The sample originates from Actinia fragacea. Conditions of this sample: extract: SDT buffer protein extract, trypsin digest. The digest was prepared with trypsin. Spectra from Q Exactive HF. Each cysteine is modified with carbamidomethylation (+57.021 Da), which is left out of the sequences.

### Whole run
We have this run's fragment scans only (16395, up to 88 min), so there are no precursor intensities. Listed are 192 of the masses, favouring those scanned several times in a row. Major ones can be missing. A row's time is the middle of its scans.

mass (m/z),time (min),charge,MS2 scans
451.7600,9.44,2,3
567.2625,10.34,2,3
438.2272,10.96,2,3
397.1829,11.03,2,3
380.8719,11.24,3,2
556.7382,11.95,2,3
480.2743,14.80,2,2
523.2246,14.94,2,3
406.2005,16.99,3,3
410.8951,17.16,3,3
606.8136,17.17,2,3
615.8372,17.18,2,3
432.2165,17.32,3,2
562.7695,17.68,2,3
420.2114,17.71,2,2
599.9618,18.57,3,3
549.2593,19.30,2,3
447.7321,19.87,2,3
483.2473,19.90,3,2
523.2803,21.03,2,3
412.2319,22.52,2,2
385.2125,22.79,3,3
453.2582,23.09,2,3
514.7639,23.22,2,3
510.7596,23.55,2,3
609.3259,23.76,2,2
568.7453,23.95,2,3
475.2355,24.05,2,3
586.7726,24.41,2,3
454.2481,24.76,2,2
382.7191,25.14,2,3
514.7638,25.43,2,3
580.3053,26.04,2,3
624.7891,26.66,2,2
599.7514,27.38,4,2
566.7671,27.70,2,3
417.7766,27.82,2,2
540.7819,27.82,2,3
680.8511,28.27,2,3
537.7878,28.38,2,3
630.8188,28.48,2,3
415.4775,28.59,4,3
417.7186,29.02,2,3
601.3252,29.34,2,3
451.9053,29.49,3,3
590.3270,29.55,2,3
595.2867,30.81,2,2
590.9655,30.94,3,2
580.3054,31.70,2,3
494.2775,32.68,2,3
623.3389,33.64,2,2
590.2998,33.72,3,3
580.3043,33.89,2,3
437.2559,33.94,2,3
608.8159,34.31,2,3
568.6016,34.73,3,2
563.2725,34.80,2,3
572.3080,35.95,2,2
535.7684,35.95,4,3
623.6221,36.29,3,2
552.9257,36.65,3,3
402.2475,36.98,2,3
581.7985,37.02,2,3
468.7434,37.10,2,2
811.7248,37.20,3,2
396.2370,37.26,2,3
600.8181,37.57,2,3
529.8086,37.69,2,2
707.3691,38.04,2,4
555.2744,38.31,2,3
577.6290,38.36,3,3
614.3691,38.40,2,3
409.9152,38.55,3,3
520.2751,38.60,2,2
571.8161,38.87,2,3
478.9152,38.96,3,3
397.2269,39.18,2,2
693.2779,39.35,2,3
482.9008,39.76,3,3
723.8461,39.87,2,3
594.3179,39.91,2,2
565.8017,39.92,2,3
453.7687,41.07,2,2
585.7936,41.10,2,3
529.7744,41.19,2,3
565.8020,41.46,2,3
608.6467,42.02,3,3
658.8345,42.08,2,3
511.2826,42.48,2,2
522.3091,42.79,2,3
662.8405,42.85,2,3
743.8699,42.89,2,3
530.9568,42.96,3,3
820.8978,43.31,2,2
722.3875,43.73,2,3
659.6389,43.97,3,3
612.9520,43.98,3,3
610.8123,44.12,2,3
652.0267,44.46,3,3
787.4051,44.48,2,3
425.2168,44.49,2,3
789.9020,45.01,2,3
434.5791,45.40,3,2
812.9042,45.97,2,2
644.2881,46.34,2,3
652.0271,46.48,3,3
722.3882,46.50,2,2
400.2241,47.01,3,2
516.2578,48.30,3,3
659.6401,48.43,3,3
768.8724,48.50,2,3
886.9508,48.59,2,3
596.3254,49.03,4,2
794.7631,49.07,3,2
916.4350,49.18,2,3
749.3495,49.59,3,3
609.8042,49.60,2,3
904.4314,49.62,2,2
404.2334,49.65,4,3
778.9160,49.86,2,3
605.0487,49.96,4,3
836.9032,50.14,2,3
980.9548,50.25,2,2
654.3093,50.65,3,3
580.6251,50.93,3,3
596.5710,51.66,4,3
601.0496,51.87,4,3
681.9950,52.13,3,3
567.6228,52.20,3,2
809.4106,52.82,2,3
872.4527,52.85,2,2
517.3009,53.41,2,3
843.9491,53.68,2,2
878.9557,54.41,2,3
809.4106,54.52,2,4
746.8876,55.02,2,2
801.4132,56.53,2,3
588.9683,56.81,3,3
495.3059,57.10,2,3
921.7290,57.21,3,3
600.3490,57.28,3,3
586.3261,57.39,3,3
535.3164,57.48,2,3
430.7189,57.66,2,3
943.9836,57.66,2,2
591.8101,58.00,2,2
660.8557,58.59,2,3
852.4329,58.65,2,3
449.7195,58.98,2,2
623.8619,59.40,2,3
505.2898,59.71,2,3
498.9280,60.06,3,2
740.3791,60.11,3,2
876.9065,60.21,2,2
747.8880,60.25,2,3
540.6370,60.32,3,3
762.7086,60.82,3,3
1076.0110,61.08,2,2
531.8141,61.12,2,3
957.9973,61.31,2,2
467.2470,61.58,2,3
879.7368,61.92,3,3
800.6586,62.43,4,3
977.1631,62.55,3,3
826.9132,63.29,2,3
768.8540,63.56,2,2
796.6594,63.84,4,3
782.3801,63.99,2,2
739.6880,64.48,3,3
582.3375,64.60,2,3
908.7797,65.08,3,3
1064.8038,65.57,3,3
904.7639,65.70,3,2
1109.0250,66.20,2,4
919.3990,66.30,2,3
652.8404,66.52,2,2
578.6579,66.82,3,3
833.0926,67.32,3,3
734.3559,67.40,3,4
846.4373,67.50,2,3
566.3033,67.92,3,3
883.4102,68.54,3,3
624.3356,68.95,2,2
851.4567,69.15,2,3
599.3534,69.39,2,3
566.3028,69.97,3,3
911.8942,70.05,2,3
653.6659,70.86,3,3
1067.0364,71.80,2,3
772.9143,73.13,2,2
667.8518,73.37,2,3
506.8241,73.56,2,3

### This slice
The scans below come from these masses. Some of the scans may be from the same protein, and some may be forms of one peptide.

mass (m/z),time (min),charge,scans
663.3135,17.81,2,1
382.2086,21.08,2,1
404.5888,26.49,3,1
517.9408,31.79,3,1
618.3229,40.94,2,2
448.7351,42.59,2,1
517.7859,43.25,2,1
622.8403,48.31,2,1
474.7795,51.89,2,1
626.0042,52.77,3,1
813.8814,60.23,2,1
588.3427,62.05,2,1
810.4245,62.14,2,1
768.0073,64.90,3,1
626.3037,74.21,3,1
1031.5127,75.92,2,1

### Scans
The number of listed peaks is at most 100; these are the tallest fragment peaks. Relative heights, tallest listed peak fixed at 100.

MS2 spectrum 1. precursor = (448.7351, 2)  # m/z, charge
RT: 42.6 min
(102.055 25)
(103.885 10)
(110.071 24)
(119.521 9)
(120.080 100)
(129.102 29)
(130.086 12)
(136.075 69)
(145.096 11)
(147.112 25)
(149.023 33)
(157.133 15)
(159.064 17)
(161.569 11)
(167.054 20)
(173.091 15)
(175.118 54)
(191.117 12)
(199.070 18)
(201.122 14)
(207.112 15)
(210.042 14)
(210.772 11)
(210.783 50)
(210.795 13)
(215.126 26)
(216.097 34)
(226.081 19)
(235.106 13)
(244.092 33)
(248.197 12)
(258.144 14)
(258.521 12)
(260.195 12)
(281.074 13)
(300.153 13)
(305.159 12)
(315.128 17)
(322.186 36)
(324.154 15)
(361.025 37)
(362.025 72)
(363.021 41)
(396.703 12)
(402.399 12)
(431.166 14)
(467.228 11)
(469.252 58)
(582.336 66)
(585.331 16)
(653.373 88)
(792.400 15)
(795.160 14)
Peptide: NEALFFR (secure, 99%)
From: Malic enzyme (LOC116304475, A0A6P8ISW7, Actinia tenebrosa)
Fragment annotation:
102.055 → Imm-E
120.080 → Imm-F
175.118 → y1
216.097 → a2
226.081 → b2-H2O
244.092 → b2
305.159 → y2-NH3
315.128 → b3
322.186 → y2
469.252 → y3
582.336 → y4
653.373 → y5

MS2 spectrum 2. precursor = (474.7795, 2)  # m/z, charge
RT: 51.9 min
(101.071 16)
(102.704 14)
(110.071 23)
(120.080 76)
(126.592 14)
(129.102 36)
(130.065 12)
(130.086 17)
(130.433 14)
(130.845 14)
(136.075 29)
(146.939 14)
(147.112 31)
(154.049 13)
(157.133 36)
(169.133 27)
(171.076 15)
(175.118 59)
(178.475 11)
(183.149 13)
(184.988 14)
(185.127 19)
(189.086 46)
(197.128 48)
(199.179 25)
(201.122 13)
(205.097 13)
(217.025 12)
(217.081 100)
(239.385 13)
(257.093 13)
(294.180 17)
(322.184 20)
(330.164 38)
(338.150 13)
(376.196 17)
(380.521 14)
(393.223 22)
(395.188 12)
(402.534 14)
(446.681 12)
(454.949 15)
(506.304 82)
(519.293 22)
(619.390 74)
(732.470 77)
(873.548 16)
Peptide: SELIIAFR (secure, 99%)
From: Protein enabled homolog isoform X1 (LOC116299325, A0A6P8I757, Actinia tenebrosa)
Fragment annotation:
120.080 → Imm-F
157.133 → int IA-CO
175.118 → y1
185.127 → int IA
189.086 → a2
217.081 → b2
322.184 → y2
330.164 → b3
376.196 → y3-NH3
393.223 → y3
506.304 → y4
619.390 → y5
732.470 → y6

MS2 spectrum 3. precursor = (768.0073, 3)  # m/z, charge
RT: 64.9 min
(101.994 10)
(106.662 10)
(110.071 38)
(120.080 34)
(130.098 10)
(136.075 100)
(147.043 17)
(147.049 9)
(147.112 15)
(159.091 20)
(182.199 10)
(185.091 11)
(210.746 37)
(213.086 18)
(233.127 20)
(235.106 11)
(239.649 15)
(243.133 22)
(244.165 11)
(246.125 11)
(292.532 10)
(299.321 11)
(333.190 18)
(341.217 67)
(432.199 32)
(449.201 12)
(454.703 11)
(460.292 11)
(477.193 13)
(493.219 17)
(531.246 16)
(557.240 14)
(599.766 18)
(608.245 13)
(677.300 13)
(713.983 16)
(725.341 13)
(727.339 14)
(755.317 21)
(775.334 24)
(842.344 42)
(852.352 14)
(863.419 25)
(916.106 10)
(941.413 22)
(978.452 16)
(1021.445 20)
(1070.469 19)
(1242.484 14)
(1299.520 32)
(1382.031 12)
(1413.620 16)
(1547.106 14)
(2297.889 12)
Peptide: YPDTYLHLGGDEVSFDCWK (secure, 99%)
From: Beta-hexosaminidase (LOC116287940, A0A6P8HD84, Actinia tenebrosa)
Fragment annotation:
110.071 → Imm-H
120.080 → Imm-F
136.075 → Imm-Y
147.112 → y1
159.091 → Imm-W
185.091 → int PD-CO
213.086 → int PD
233.127 → a2
235.106 → int SF
333.190 → y2
449.201 → a4
477.193 → b4
493.219 → y3
608.245 → y4
727.339 → int PDTYLH
755.317 → y5
775.334 → y13 2+
842.344 → y6
941.413 → y7
1021.445 → y17 2+
1299.520 → y11

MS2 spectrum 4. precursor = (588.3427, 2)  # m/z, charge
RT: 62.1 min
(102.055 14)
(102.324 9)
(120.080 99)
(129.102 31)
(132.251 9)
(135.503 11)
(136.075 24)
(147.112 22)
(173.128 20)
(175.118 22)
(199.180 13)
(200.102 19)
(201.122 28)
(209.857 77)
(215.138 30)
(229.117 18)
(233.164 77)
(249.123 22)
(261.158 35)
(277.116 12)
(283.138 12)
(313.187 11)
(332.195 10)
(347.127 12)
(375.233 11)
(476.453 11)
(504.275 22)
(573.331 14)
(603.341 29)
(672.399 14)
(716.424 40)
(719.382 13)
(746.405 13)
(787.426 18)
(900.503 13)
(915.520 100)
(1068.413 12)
Peptide: GVFSLVLQANK (secure, 98%)
From: PC3-like endoprotease variant B (LOC116304938, A0A6P8ITN1, Actinia tenebrosa)
Fragment annotation:
120.080 → Imm-F
129.102 → a2
147.112 → y1
173.128 → int SL-CO
200.102 → int QA
201.122 → int SL
261.158 → y2
313.187 → int LQA
332.195 → y3
504.275 → b5
573.331 → y5
603.341 → b6
672.399 → y6
716.424 → b7
915.520 → b9

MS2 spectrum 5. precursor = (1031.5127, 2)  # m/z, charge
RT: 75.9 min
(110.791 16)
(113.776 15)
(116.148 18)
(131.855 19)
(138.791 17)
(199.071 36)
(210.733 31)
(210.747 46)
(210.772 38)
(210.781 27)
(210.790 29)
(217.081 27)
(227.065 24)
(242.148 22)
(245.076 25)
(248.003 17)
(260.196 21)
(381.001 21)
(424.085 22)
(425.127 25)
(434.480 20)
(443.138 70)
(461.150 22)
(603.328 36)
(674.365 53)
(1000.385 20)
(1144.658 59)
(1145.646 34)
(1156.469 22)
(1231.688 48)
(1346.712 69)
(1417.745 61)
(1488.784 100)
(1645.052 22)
Peptide: EDESIAADSPFLLALDDIK (secure, 99%)
From: Mitochondrial import receptor subunit TOM70-like (LOC116292097, A0A6P8HRE5, Actinia tenebrosa)
Fragment annotation:
217.081 → a2
227.065 → b2-H2O
245.076 → b2
260.196 → y2
443.138 → b4-H2O
461.150 → b4
603.328 → y5
674.365 → y6
1144.658 → y10
1231.688 → y11
1346.712 → y12
1417.745 → y13
1488.784 → y14

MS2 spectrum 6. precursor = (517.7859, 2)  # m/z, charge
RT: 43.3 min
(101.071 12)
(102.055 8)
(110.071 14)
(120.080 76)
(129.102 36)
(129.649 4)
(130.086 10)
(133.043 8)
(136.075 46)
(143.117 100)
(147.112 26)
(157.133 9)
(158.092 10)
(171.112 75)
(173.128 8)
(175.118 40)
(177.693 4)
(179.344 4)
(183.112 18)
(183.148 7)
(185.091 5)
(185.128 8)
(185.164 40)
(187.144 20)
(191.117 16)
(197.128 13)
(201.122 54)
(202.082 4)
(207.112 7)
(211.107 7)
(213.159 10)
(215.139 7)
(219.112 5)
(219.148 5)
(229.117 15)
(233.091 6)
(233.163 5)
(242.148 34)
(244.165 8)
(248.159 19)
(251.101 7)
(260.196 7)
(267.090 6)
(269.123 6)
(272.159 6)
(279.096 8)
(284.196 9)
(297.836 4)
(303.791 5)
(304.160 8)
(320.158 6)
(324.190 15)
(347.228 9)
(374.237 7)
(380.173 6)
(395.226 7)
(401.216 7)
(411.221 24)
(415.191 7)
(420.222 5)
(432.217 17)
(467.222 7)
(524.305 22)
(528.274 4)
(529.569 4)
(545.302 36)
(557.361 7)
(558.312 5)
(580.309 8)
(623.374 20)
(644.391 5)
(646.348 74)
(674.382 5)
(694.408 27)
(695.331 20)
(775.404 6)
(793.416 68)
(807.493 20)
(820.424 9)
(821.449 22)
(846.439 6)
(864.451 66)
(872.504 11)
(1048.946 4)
Peptide: GLAFTLQER (secure, 99%)
From: Malic enzyme (LOC116304475, A0A6P8ISW7, Actinia tenebrosa)
Fragment annotation:
101.071 → Imm-Q
102.055 → Imm-E
120.080 → Imm-F
143.117 → a2
157.133 → int LA-CO
158.092 → y1-NH3
171.112 → b2
175.118 → y1
185.128 → int LA
187.144 → int TL-CO
191.117 → int AF-CO
197.128 → int TL-H2O
215.139 → int TL
219.112 → int AF
242.148 → b3
304.160 → y2
320.158 → int AFT
415.191 → y3-NH3
432.217 → y3
528.274 → y4-NH3
545.302 → y4
646.348 → y5
775.404 → y6-H2O
793.416 → y6
846.439 → y7-H2O
864.451 → y7
Likely interfering peptide: EVLAVIYTK (2+, m/z 518.31): y1 147.112, b2 229.117, y2 248.159, y3 411.221, y4 524.305, y5 623.374, y6 694.408, y7 807.493

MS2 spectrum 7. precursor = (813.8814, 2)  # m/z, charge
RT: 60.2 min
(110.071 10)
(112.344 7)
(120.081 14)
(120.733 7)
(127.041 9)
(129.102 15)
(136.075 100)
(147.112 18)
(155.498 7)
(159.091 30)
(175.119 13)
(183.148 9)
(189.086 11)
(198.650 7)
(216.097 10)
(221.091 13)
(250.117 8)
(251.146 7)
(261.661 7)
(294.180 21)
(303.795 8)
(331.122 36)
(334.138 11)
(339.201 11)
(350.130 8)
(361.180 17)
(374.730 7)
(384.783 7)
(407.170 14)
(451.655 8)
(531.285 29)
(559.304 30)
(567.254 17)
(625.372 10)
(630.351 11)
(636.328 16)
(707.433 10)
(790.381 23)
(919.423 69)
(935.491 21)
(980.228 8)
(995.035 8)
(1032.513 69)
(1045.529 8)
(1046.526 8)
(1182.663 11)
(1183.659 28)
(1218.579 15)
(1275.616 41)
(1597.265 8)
Peptide: TSYGWIECVGIADR (secure, 99%)
From: Glycine--tRNA ligase (LOC116287542, A0A6P8H396, Actinia tenebrosa)
Fragment annotation:
136.075 → Imm-Y
159.091 → Imm-W
175.119 → y1
189.086 → b2
221.091 → int YG
334.138 → b3-H2O
361.180 → y3
407.170 → int YGW
531.285 → y5
630.351 → y6
790.381 → y7
919.423 → y8
1032.513 → y9
1218.579 → y10
1275.616 → y11

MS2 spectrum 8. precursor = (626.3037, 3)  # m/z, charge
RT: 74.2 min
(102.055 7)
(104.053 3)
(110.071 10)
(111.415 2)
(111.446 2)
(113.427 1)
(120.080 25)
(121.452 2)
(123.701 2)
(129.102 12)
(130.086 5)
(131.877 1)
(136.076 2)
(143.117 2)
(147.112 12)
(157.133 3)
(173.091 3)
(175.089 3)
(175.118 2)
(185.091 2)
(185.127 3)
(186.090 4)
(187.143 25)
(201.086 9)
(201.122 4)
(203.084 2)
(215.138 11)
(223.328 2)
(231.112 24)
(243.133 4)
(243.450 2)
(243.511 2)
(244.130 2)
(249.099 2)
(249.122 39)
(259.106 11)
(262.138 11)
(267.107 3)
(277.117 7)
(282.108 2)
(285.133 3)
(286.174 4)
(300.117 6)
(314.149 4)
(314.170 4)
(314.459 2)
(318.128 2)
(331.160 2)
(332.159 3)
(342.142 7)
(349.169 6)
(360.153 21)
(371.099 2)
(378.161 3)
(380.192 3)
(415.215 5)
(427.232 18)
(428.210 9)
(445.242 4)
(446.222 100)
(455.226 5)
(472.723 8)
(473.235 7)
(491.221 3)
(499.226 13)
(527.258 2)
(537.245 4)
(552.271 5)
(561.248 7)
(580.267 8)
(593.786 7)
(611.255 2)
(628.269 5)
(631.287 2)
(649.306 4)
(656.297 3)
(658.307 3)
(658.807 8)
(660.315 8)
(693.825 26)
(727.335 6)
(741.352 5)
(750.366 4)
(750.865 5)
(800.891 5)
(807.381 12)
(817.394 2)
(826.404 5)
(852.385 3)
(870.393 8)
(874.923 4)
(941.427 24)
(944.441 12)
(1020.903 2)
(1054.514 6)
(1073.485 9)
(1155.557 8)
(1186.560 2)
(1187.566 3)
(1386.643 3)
Peptide: EFTLAEIEHFVDPSDK (secure, 99%)
From: Glycine--tRNA ligase (LOC116287542, A0A6P8H396, Actinia tenebrosa)
Fragment annotation:
102.055 → a1
110.071 → Imm-H
120.080 → Imm-F
129.102 → y1-H2O
130.086 → y1-NH3
147.112 → y1
157.133 → int LA-CO
173.091 → int AE-CO
175.089 → y3 2+
185.091 → int PS
185.127 → int LA
187.143 → int TL-CO
201.086 → int AE
215.138 → int TL
243.133 → int EI
244.130 → y2-H2O
249.122 → a2
259.106 → b2-H2O
262.138 → y2
267.107 → int EH
277.117 → b2
282.108 → int DPS-H2O
285.133 → int HF
286.174 → int TLA
300.117 → int DPS
314.170 → int LAE
331.160 → y3-H2O
349.169 → y3
360.153 → b3-H2O
378.161 → b3
380.192 → int IEH
415.215 → int TLAE
428.210 → y4-H2O
446.222 → y4
472.723 → y8 2+
473.235 → b4-H2O
499.226 → int HFVD
527.258 → int IEHF
537.245 → y9 2+
561.248 → y5
593.786 → y10 2+
649.306 → y11-H2O 2+
658.307 → y11 2+
660.315 → y6
693.825 → y12 2+
750.366 → y13 2+
750.865 → y13 2+ isotope
800.891 → y14 2+
807.381 → y7
944.441 → y8
1073.485 → y9
1186.560 → y10
1386.643 → y12

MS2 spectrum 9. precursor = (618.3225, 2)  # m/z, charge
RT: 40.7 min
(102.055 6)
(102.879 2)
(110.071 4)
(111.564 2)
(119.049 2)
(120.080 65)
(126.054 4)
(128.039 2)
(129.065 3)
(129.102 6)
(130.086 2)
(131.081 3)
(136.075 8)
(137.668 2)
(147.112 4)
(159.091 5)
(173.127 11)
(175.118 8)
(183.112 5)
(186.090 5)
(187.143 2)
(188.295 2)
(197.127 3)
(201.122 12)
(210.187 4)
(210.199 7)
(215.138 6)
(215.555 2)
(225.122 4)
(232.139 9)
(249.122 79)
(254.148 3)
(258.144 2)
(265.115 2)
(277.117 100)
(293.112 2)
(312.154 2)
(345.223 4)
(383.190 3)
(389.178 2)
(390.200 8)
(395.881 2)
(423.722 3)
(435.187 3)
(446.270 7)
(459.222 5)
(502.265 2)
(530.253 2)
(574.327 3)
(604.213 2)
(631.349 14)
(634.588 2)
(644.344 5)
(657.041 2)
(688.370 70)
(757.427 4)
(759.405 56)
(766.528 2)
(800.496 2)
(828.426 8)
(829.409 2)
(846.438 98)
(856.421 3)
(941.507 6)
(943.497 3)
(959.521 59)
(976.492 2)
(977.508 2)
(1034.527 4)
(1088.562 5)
Peptide: no confident match

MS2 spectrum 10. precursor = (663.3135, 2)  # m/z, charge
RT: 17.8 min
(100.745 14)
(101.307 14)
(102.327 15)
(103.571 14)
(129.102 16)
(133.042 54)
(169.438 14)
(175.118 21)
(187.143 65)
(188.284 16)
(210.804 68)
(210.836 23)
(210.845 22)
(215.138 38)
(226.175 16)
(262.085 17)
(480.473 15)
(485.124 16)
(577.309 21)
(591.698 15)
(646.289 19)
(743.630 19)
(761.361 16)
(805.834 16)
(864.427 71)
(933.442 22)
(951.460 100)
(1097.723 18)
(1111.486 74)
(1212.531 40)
Peptide: unknown

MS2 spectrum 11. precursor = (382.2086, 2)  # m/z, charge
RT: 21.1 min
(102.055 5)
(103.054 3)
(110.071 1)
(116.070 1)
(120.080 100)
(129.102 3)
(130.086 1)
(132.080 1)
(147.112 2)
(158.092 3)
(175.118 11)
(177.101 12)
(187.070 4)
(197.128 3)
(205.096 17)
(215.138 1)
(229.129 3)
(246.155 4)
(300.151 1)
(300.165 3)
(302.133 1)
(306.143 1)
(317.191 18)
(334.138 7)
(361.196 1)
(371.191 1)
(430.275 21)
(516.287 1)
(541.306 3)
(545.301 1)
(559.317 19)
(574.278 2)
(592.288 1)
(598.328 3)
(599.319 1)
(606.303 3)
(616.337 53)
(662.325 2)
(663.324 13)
Peptide: FGEIAAR (secure, 99%)
From: Beta-hexosaminidase (LOC116287940, A0A6P8HD84, Actinia tenebrosa)
Fragment annotation:
102.055 → Imm-E
120.080 → Imm-F
158.092 → y1-NH3
175.118 → y1
177.101 → a2
187.070 → int GE
205.096 → b2
229.129 → y2-NH3
246.155 → y2
300.165 → y3-NH3
306.143 → a3
317.191 → y3
334.138 → b3
371.191 → int GEIA
430.275 → y4
541.306 → y5-H2O
559.317 → y5
598.328 → y6-H2O
616.337 → y6

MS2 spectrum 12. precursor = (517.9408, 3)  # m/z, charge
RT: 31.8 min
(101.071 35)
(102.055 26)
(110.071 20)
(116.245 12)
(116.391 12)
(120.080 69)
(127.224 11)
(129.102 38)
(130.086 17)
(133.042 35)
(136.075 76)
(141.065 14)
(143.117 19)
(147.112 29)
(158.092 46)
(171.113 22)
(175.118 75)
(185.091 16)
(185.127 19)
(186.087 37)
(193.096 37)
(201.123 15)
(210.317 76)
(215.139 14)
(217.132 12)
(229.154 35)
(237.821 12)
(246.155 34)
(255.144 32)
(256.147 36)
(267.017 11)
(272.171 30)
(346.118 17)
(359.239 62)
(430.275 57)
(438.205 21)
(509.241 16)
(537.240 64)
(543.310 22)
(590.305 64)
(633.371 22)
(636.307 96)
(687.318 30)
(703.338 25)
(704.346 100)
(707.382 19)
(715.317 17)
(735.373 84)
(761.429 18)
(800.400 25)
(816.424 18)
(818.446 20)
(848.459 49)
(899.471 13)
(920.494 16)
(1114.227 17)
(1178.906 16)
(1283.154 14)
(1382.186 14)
Peptide: VNDHAVVINCALAR (secure, 99%)
From: Protein enabled homolog isoform X1 (LOC116299325, A0A6P8I757, Actinia tenebrosa)
Fragment annotation:
110.071 → Imm-H
133.042 → Imm-C(cam)
143.117 → int AV-CO
158.092 → y1-NH3
171.113 → int AV
175.118 → y1
185.127 → int AL
246.155 → y2
346.118 → int NCA
359.239 → y3
430.275 → y4
509.241 → a5
537.240 → b5
590.305 → y5
636.307 → b6
687.318 → y6-NH3
704.346 → y6
707.382 → a7
735.373 → b7
800.400 → y7-NH3
848.459 → b8
899.471 → y8-NH3

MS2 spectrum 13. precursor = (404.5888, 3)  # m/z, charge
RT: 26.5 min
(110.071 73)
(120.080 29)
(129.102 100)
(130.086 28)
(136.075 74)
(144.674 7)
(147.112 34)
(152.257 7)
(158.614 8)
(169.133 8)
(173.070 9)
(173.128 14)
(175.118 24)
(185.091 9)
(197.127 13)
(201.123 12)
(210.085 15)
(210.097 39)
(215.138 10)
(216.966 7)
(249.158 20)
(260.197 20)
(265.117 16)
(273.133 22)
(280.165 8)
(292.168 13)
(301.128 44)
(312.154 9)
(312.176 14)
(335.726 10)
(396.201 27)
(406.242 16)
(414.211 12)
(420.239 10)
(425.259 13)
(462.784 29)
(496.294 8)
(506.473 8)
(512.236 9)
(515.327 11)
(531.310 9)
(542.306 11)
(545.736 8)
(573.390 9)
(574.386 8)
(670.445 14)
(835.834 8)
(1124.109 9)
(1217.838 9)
Peptide: HYLKPSIILK (secure, 99%)
From: Beta-hexosaminidase (LOC116287940, A0A6P8HD84, Actinia tenebrosa)
Fragment annotation:
110.071 → Imm-H
129.102 → y1-H2O
130.086 → y1-NH3
136.075 → Imm-Y
147.112 → y1
173.128 → int SI-CO
185.091 → int PS
201.123 → int SI
260.197 → y2
273.133 → a2
301.128 → b2
335.726 → y6 2+
396.201 → b3-H2O
414.211 → b3
420.239 → b7 2+
542.306 → b4
573.390 → y5
670.445 → y6

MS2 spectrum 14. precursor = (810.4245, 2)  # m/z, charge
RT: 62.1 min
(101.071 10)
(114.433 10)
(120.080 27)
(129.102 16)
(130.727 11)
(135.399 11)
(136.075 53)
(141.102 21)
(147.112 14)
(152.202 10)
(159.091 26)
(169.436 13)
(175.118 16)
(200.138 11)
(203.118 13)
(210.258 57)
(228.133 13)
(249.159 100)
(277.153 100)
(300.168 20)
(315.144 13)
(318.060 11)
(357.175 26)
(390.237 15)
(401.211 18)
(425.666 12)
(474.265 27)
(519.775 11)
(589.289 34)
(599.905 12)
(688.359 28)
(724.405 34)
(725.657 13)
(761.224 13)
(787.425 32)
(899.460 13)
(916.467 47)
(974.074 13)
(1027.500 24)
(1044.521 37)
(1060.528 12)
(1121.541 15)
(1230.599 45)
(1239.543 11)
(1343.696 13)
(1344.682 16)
Peptide: YIIWQEVVDNNVK (secure, 99%)
From: Beta-hexosaminidase (LOC116287940, A0A6P8HD84, Actinia tenebrosa)
Fragment annotation:
101.071 → Imm-Q
129.102 → y1-H2O
136.075 → Imm-Y
147.112 → y1
159.091 → Imm-W
249.159 → a2
277.153 → b2
300.168 → int IW
315.144 → int WQ
357.175 → int QEV
390.237 → b3
474.265 → y4
589.289 → y5
688.359 → y6
787.425 → y7
916.467 → y8
1027.500 → y9-NH3
1044.521 → y9
1230.599 → y10
1343.696 → y11

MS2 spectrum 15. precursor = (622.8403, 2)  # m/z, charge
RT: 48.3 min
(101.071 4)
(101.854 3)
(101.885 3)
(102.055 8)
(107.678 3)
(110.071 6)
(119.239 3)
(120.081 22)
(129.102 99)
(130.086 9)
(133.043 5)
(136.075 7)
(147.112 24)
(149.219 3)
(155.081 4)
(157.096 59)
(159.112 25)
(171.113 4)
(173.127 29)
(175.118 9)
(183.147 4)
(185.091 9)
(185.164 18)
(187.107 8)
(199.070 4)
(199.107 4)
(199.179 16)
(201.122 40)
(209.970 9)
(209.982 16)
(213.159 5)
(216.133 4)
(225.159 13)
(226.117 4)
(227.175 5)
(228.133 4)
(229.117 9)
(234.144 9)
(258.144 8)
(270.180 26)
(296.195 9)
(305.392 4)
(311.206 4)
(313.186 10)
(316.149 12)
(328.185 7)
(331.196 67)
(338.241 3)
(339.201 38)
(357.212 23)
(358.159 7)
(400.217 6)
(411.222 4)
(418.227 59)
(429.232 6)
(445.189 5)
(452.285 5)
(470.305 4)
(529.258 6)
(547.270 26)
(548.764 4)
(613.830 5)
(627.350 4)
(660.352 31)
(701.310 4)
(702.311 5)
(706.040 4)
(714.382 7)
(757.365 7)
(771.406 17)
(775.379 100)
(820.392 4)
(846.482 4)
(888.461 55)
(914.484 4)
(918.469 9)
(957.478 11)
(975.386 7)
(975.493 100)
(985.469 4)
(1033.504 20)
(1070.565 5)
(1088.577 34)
Peptide: GVLSIDIESPSK (secure, 99%)
From: PC3-like endoprotease variant B (LOC116304938, A0A6P8ITN1, Actinia tenebrosa)
Fragment annotation:
102.055 → Imm-E
129.102 → a2
130.086 → y1-NH3
147.112 → y1
157.096 → b2
173.127 → int LS-CO
185.091 → int SP
201.122 → int LS
216.133 → y2-H2O
229.117 → int ID
234.144 → y2
270.180 → b3
313.186 → y3-H2O
316.149 → int SID
331.196 → y3
339.201 → b4-H2O
357.212 → b4
358.159 → int DIE
400.217 → y4-H2O
418.227 → y4
429.232 → int LSID
445.189 → int DIES
452.285 → b5-H2O
529.258 → y5-H2O
547.270 → y5
613.830 → precursor-H2O 2+
660.352 → y6
757.365 → y7-H2O
775.379 → y7
888.461 → y8
914.484 → b9
957.478 → y9-H2O
975.493 → y9
1070.565 → y10-H2O
1088.577 → y10
Likely interfering peptide: VLDFGSGLGGPAR (2+, m/z 623.33): y1 175.118, b2 213.159, b3 328.185, y7 627.350, y8 714.382, y9 771.406, y10 918.469, y11 1033.504

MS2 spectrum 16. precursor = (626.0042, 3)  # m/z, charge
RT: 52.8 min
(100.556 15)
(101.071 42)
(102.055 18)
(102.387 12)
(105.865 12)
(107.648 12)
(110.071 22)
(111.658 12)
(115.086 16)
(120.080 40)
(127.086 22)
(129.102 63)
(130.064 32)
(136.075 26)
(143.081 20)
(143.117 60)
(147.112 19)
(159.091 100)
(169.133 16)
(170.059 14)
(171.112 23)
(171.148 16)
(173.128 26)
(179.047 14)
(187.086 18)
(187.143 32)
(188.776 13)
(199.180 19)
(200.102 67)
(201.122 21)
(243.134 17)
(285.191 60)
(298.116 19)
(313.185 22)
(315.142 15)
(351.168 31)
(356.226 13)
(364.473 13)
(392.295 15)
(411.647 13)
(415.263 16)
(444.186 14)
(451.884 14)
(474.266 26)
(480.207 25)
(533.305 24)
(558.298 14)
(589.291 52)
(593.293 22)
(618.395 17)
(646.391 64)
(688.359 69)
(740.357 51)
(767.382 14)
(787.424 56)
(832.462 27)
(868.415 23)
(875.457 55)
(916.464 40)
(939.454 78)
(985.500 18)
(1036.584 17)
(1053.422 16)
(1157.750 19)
Compared with scan 14, this peptide measures about 256.16 Da heavier. Shared peaks include that scan's y1, y4, y5, y6, y7 and y8. Moved by the same mass: scan 14's b2 to 533.305 (b4 here), b3 to 646.391 (b5 here).
Peptide: KQYIIWQEVVDNNVK (secure, 99%)
From: Beta-hexosaminidase (LOC116287940, A0A6P8HD84, Actinia tenebrosa)
Fragment annotation:
101.071 → Imm-Q
102.055 → Imm-E
120.080 → b2-H2O 2+
129.102 → y1-H2O
136.075 → Imm-Y
147.112 → y1
159.091 → Imm-W
444.186 → int WQE
474.266 → y4
533.305 → b4
589.291 → y5
618.395 → a5
646.391 → b5
688.359 → y6
787.424 → y7
832.462 → b6
916.464 → y8

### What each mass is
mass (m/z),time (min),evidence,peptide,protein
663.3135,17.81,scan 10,unknown,-
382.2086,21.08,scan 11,FGEIAAR,Beta-hexosaminidase (A0A6P8HD84)
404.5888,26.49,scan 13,HYLKPSIILK,Beta-hexosaminidase (A0A6P8HD84)
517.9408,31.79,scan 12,VNDHAVVINCALAR,Protein enabled homolog isoform X1 (A0A6P8I757)
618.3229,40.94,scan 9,unknown,-
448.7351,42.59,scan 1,NEALFFR,Malic enzyme (A0A6P8ISW7)
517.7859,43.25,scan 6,GLAFTLQER,Malic enzyme (A0A6P8ISW7)
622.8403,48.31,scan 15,GVLSIDIESPSK,PC3-like endoprotease variant B (A0A6P8ITN1)
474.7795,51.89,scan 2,SELIIAFR,Protein enabled homolog isoform X1 (A0A6P8I757)
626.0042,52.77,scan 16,KQYIIWQEVVDNNVK,Beta-hexosaminidase (A0A6P8HD84)
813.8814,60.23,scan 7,TSYGWIECVGIADR,Glycine--tRNA ligase (A0A6P8H396)
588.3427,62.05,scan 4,GVFSLVLQANK,PC3-like endoprotease variant B (A0A6P8ITN1)
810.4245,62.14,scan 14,YIIWQEVVDNNVK,Beta-hexosaminidase (A0A6P8HD84)
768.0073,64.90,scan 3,YPDTYLHLGGDEVSFDCWK,Beta-hexosaminidase (A0A6P8HD84)
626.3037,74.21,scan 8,EFTLAEIEHFVDPSDK,Glycine--tRNA ligase (A0A6P8H396)
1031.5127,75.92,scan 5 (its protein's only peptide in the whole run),EDESIAADSPFLLALDDIK,Mitochondrial import receptor subunit TOM70-like (A0A6P8HRE5) (rests on one peptide)

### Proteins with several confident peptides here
- Scans 1 and 6: 2 peptides of Malic enzyme (LOC116304475, A0A6P8ISW7, Actinia tenebrosa). These scans cover residues 74-82 and 129-135 of its 616 residues.
- Scans 2 and 12: 2 peptides of Protein enabled homolog isoform X1 (LOC116299325, A0A6P8I757, Actinia tenebrosa). These scans cover residues 53-66 and 403-410 of its 432 residues.
- Scans 3, 11, 13, 14 and 16: 5 peptides of Beta-hexosaminidase (LOC116287940, A0A6P8HD84, Actinia tenebrosa). These scans cover residues 198-207, 324-349 and 387-401 of its 547 residues.
- Scans 4 and 15: 2 peptides of PC3-like endoprotease variant B (LOC116304938, A0A6P8ITN1, Actinia tenebrosa). These scans cover residues 405-415 and 534-545 of its 695 residues.
- Scans 7 and 8: 2 peptides of Glycine--tRNA ligase (LOC116287542, A0A6P8H396, Actinia tenebrosa). These scans cover residues 349-364 and 455-468 of its 643 residues.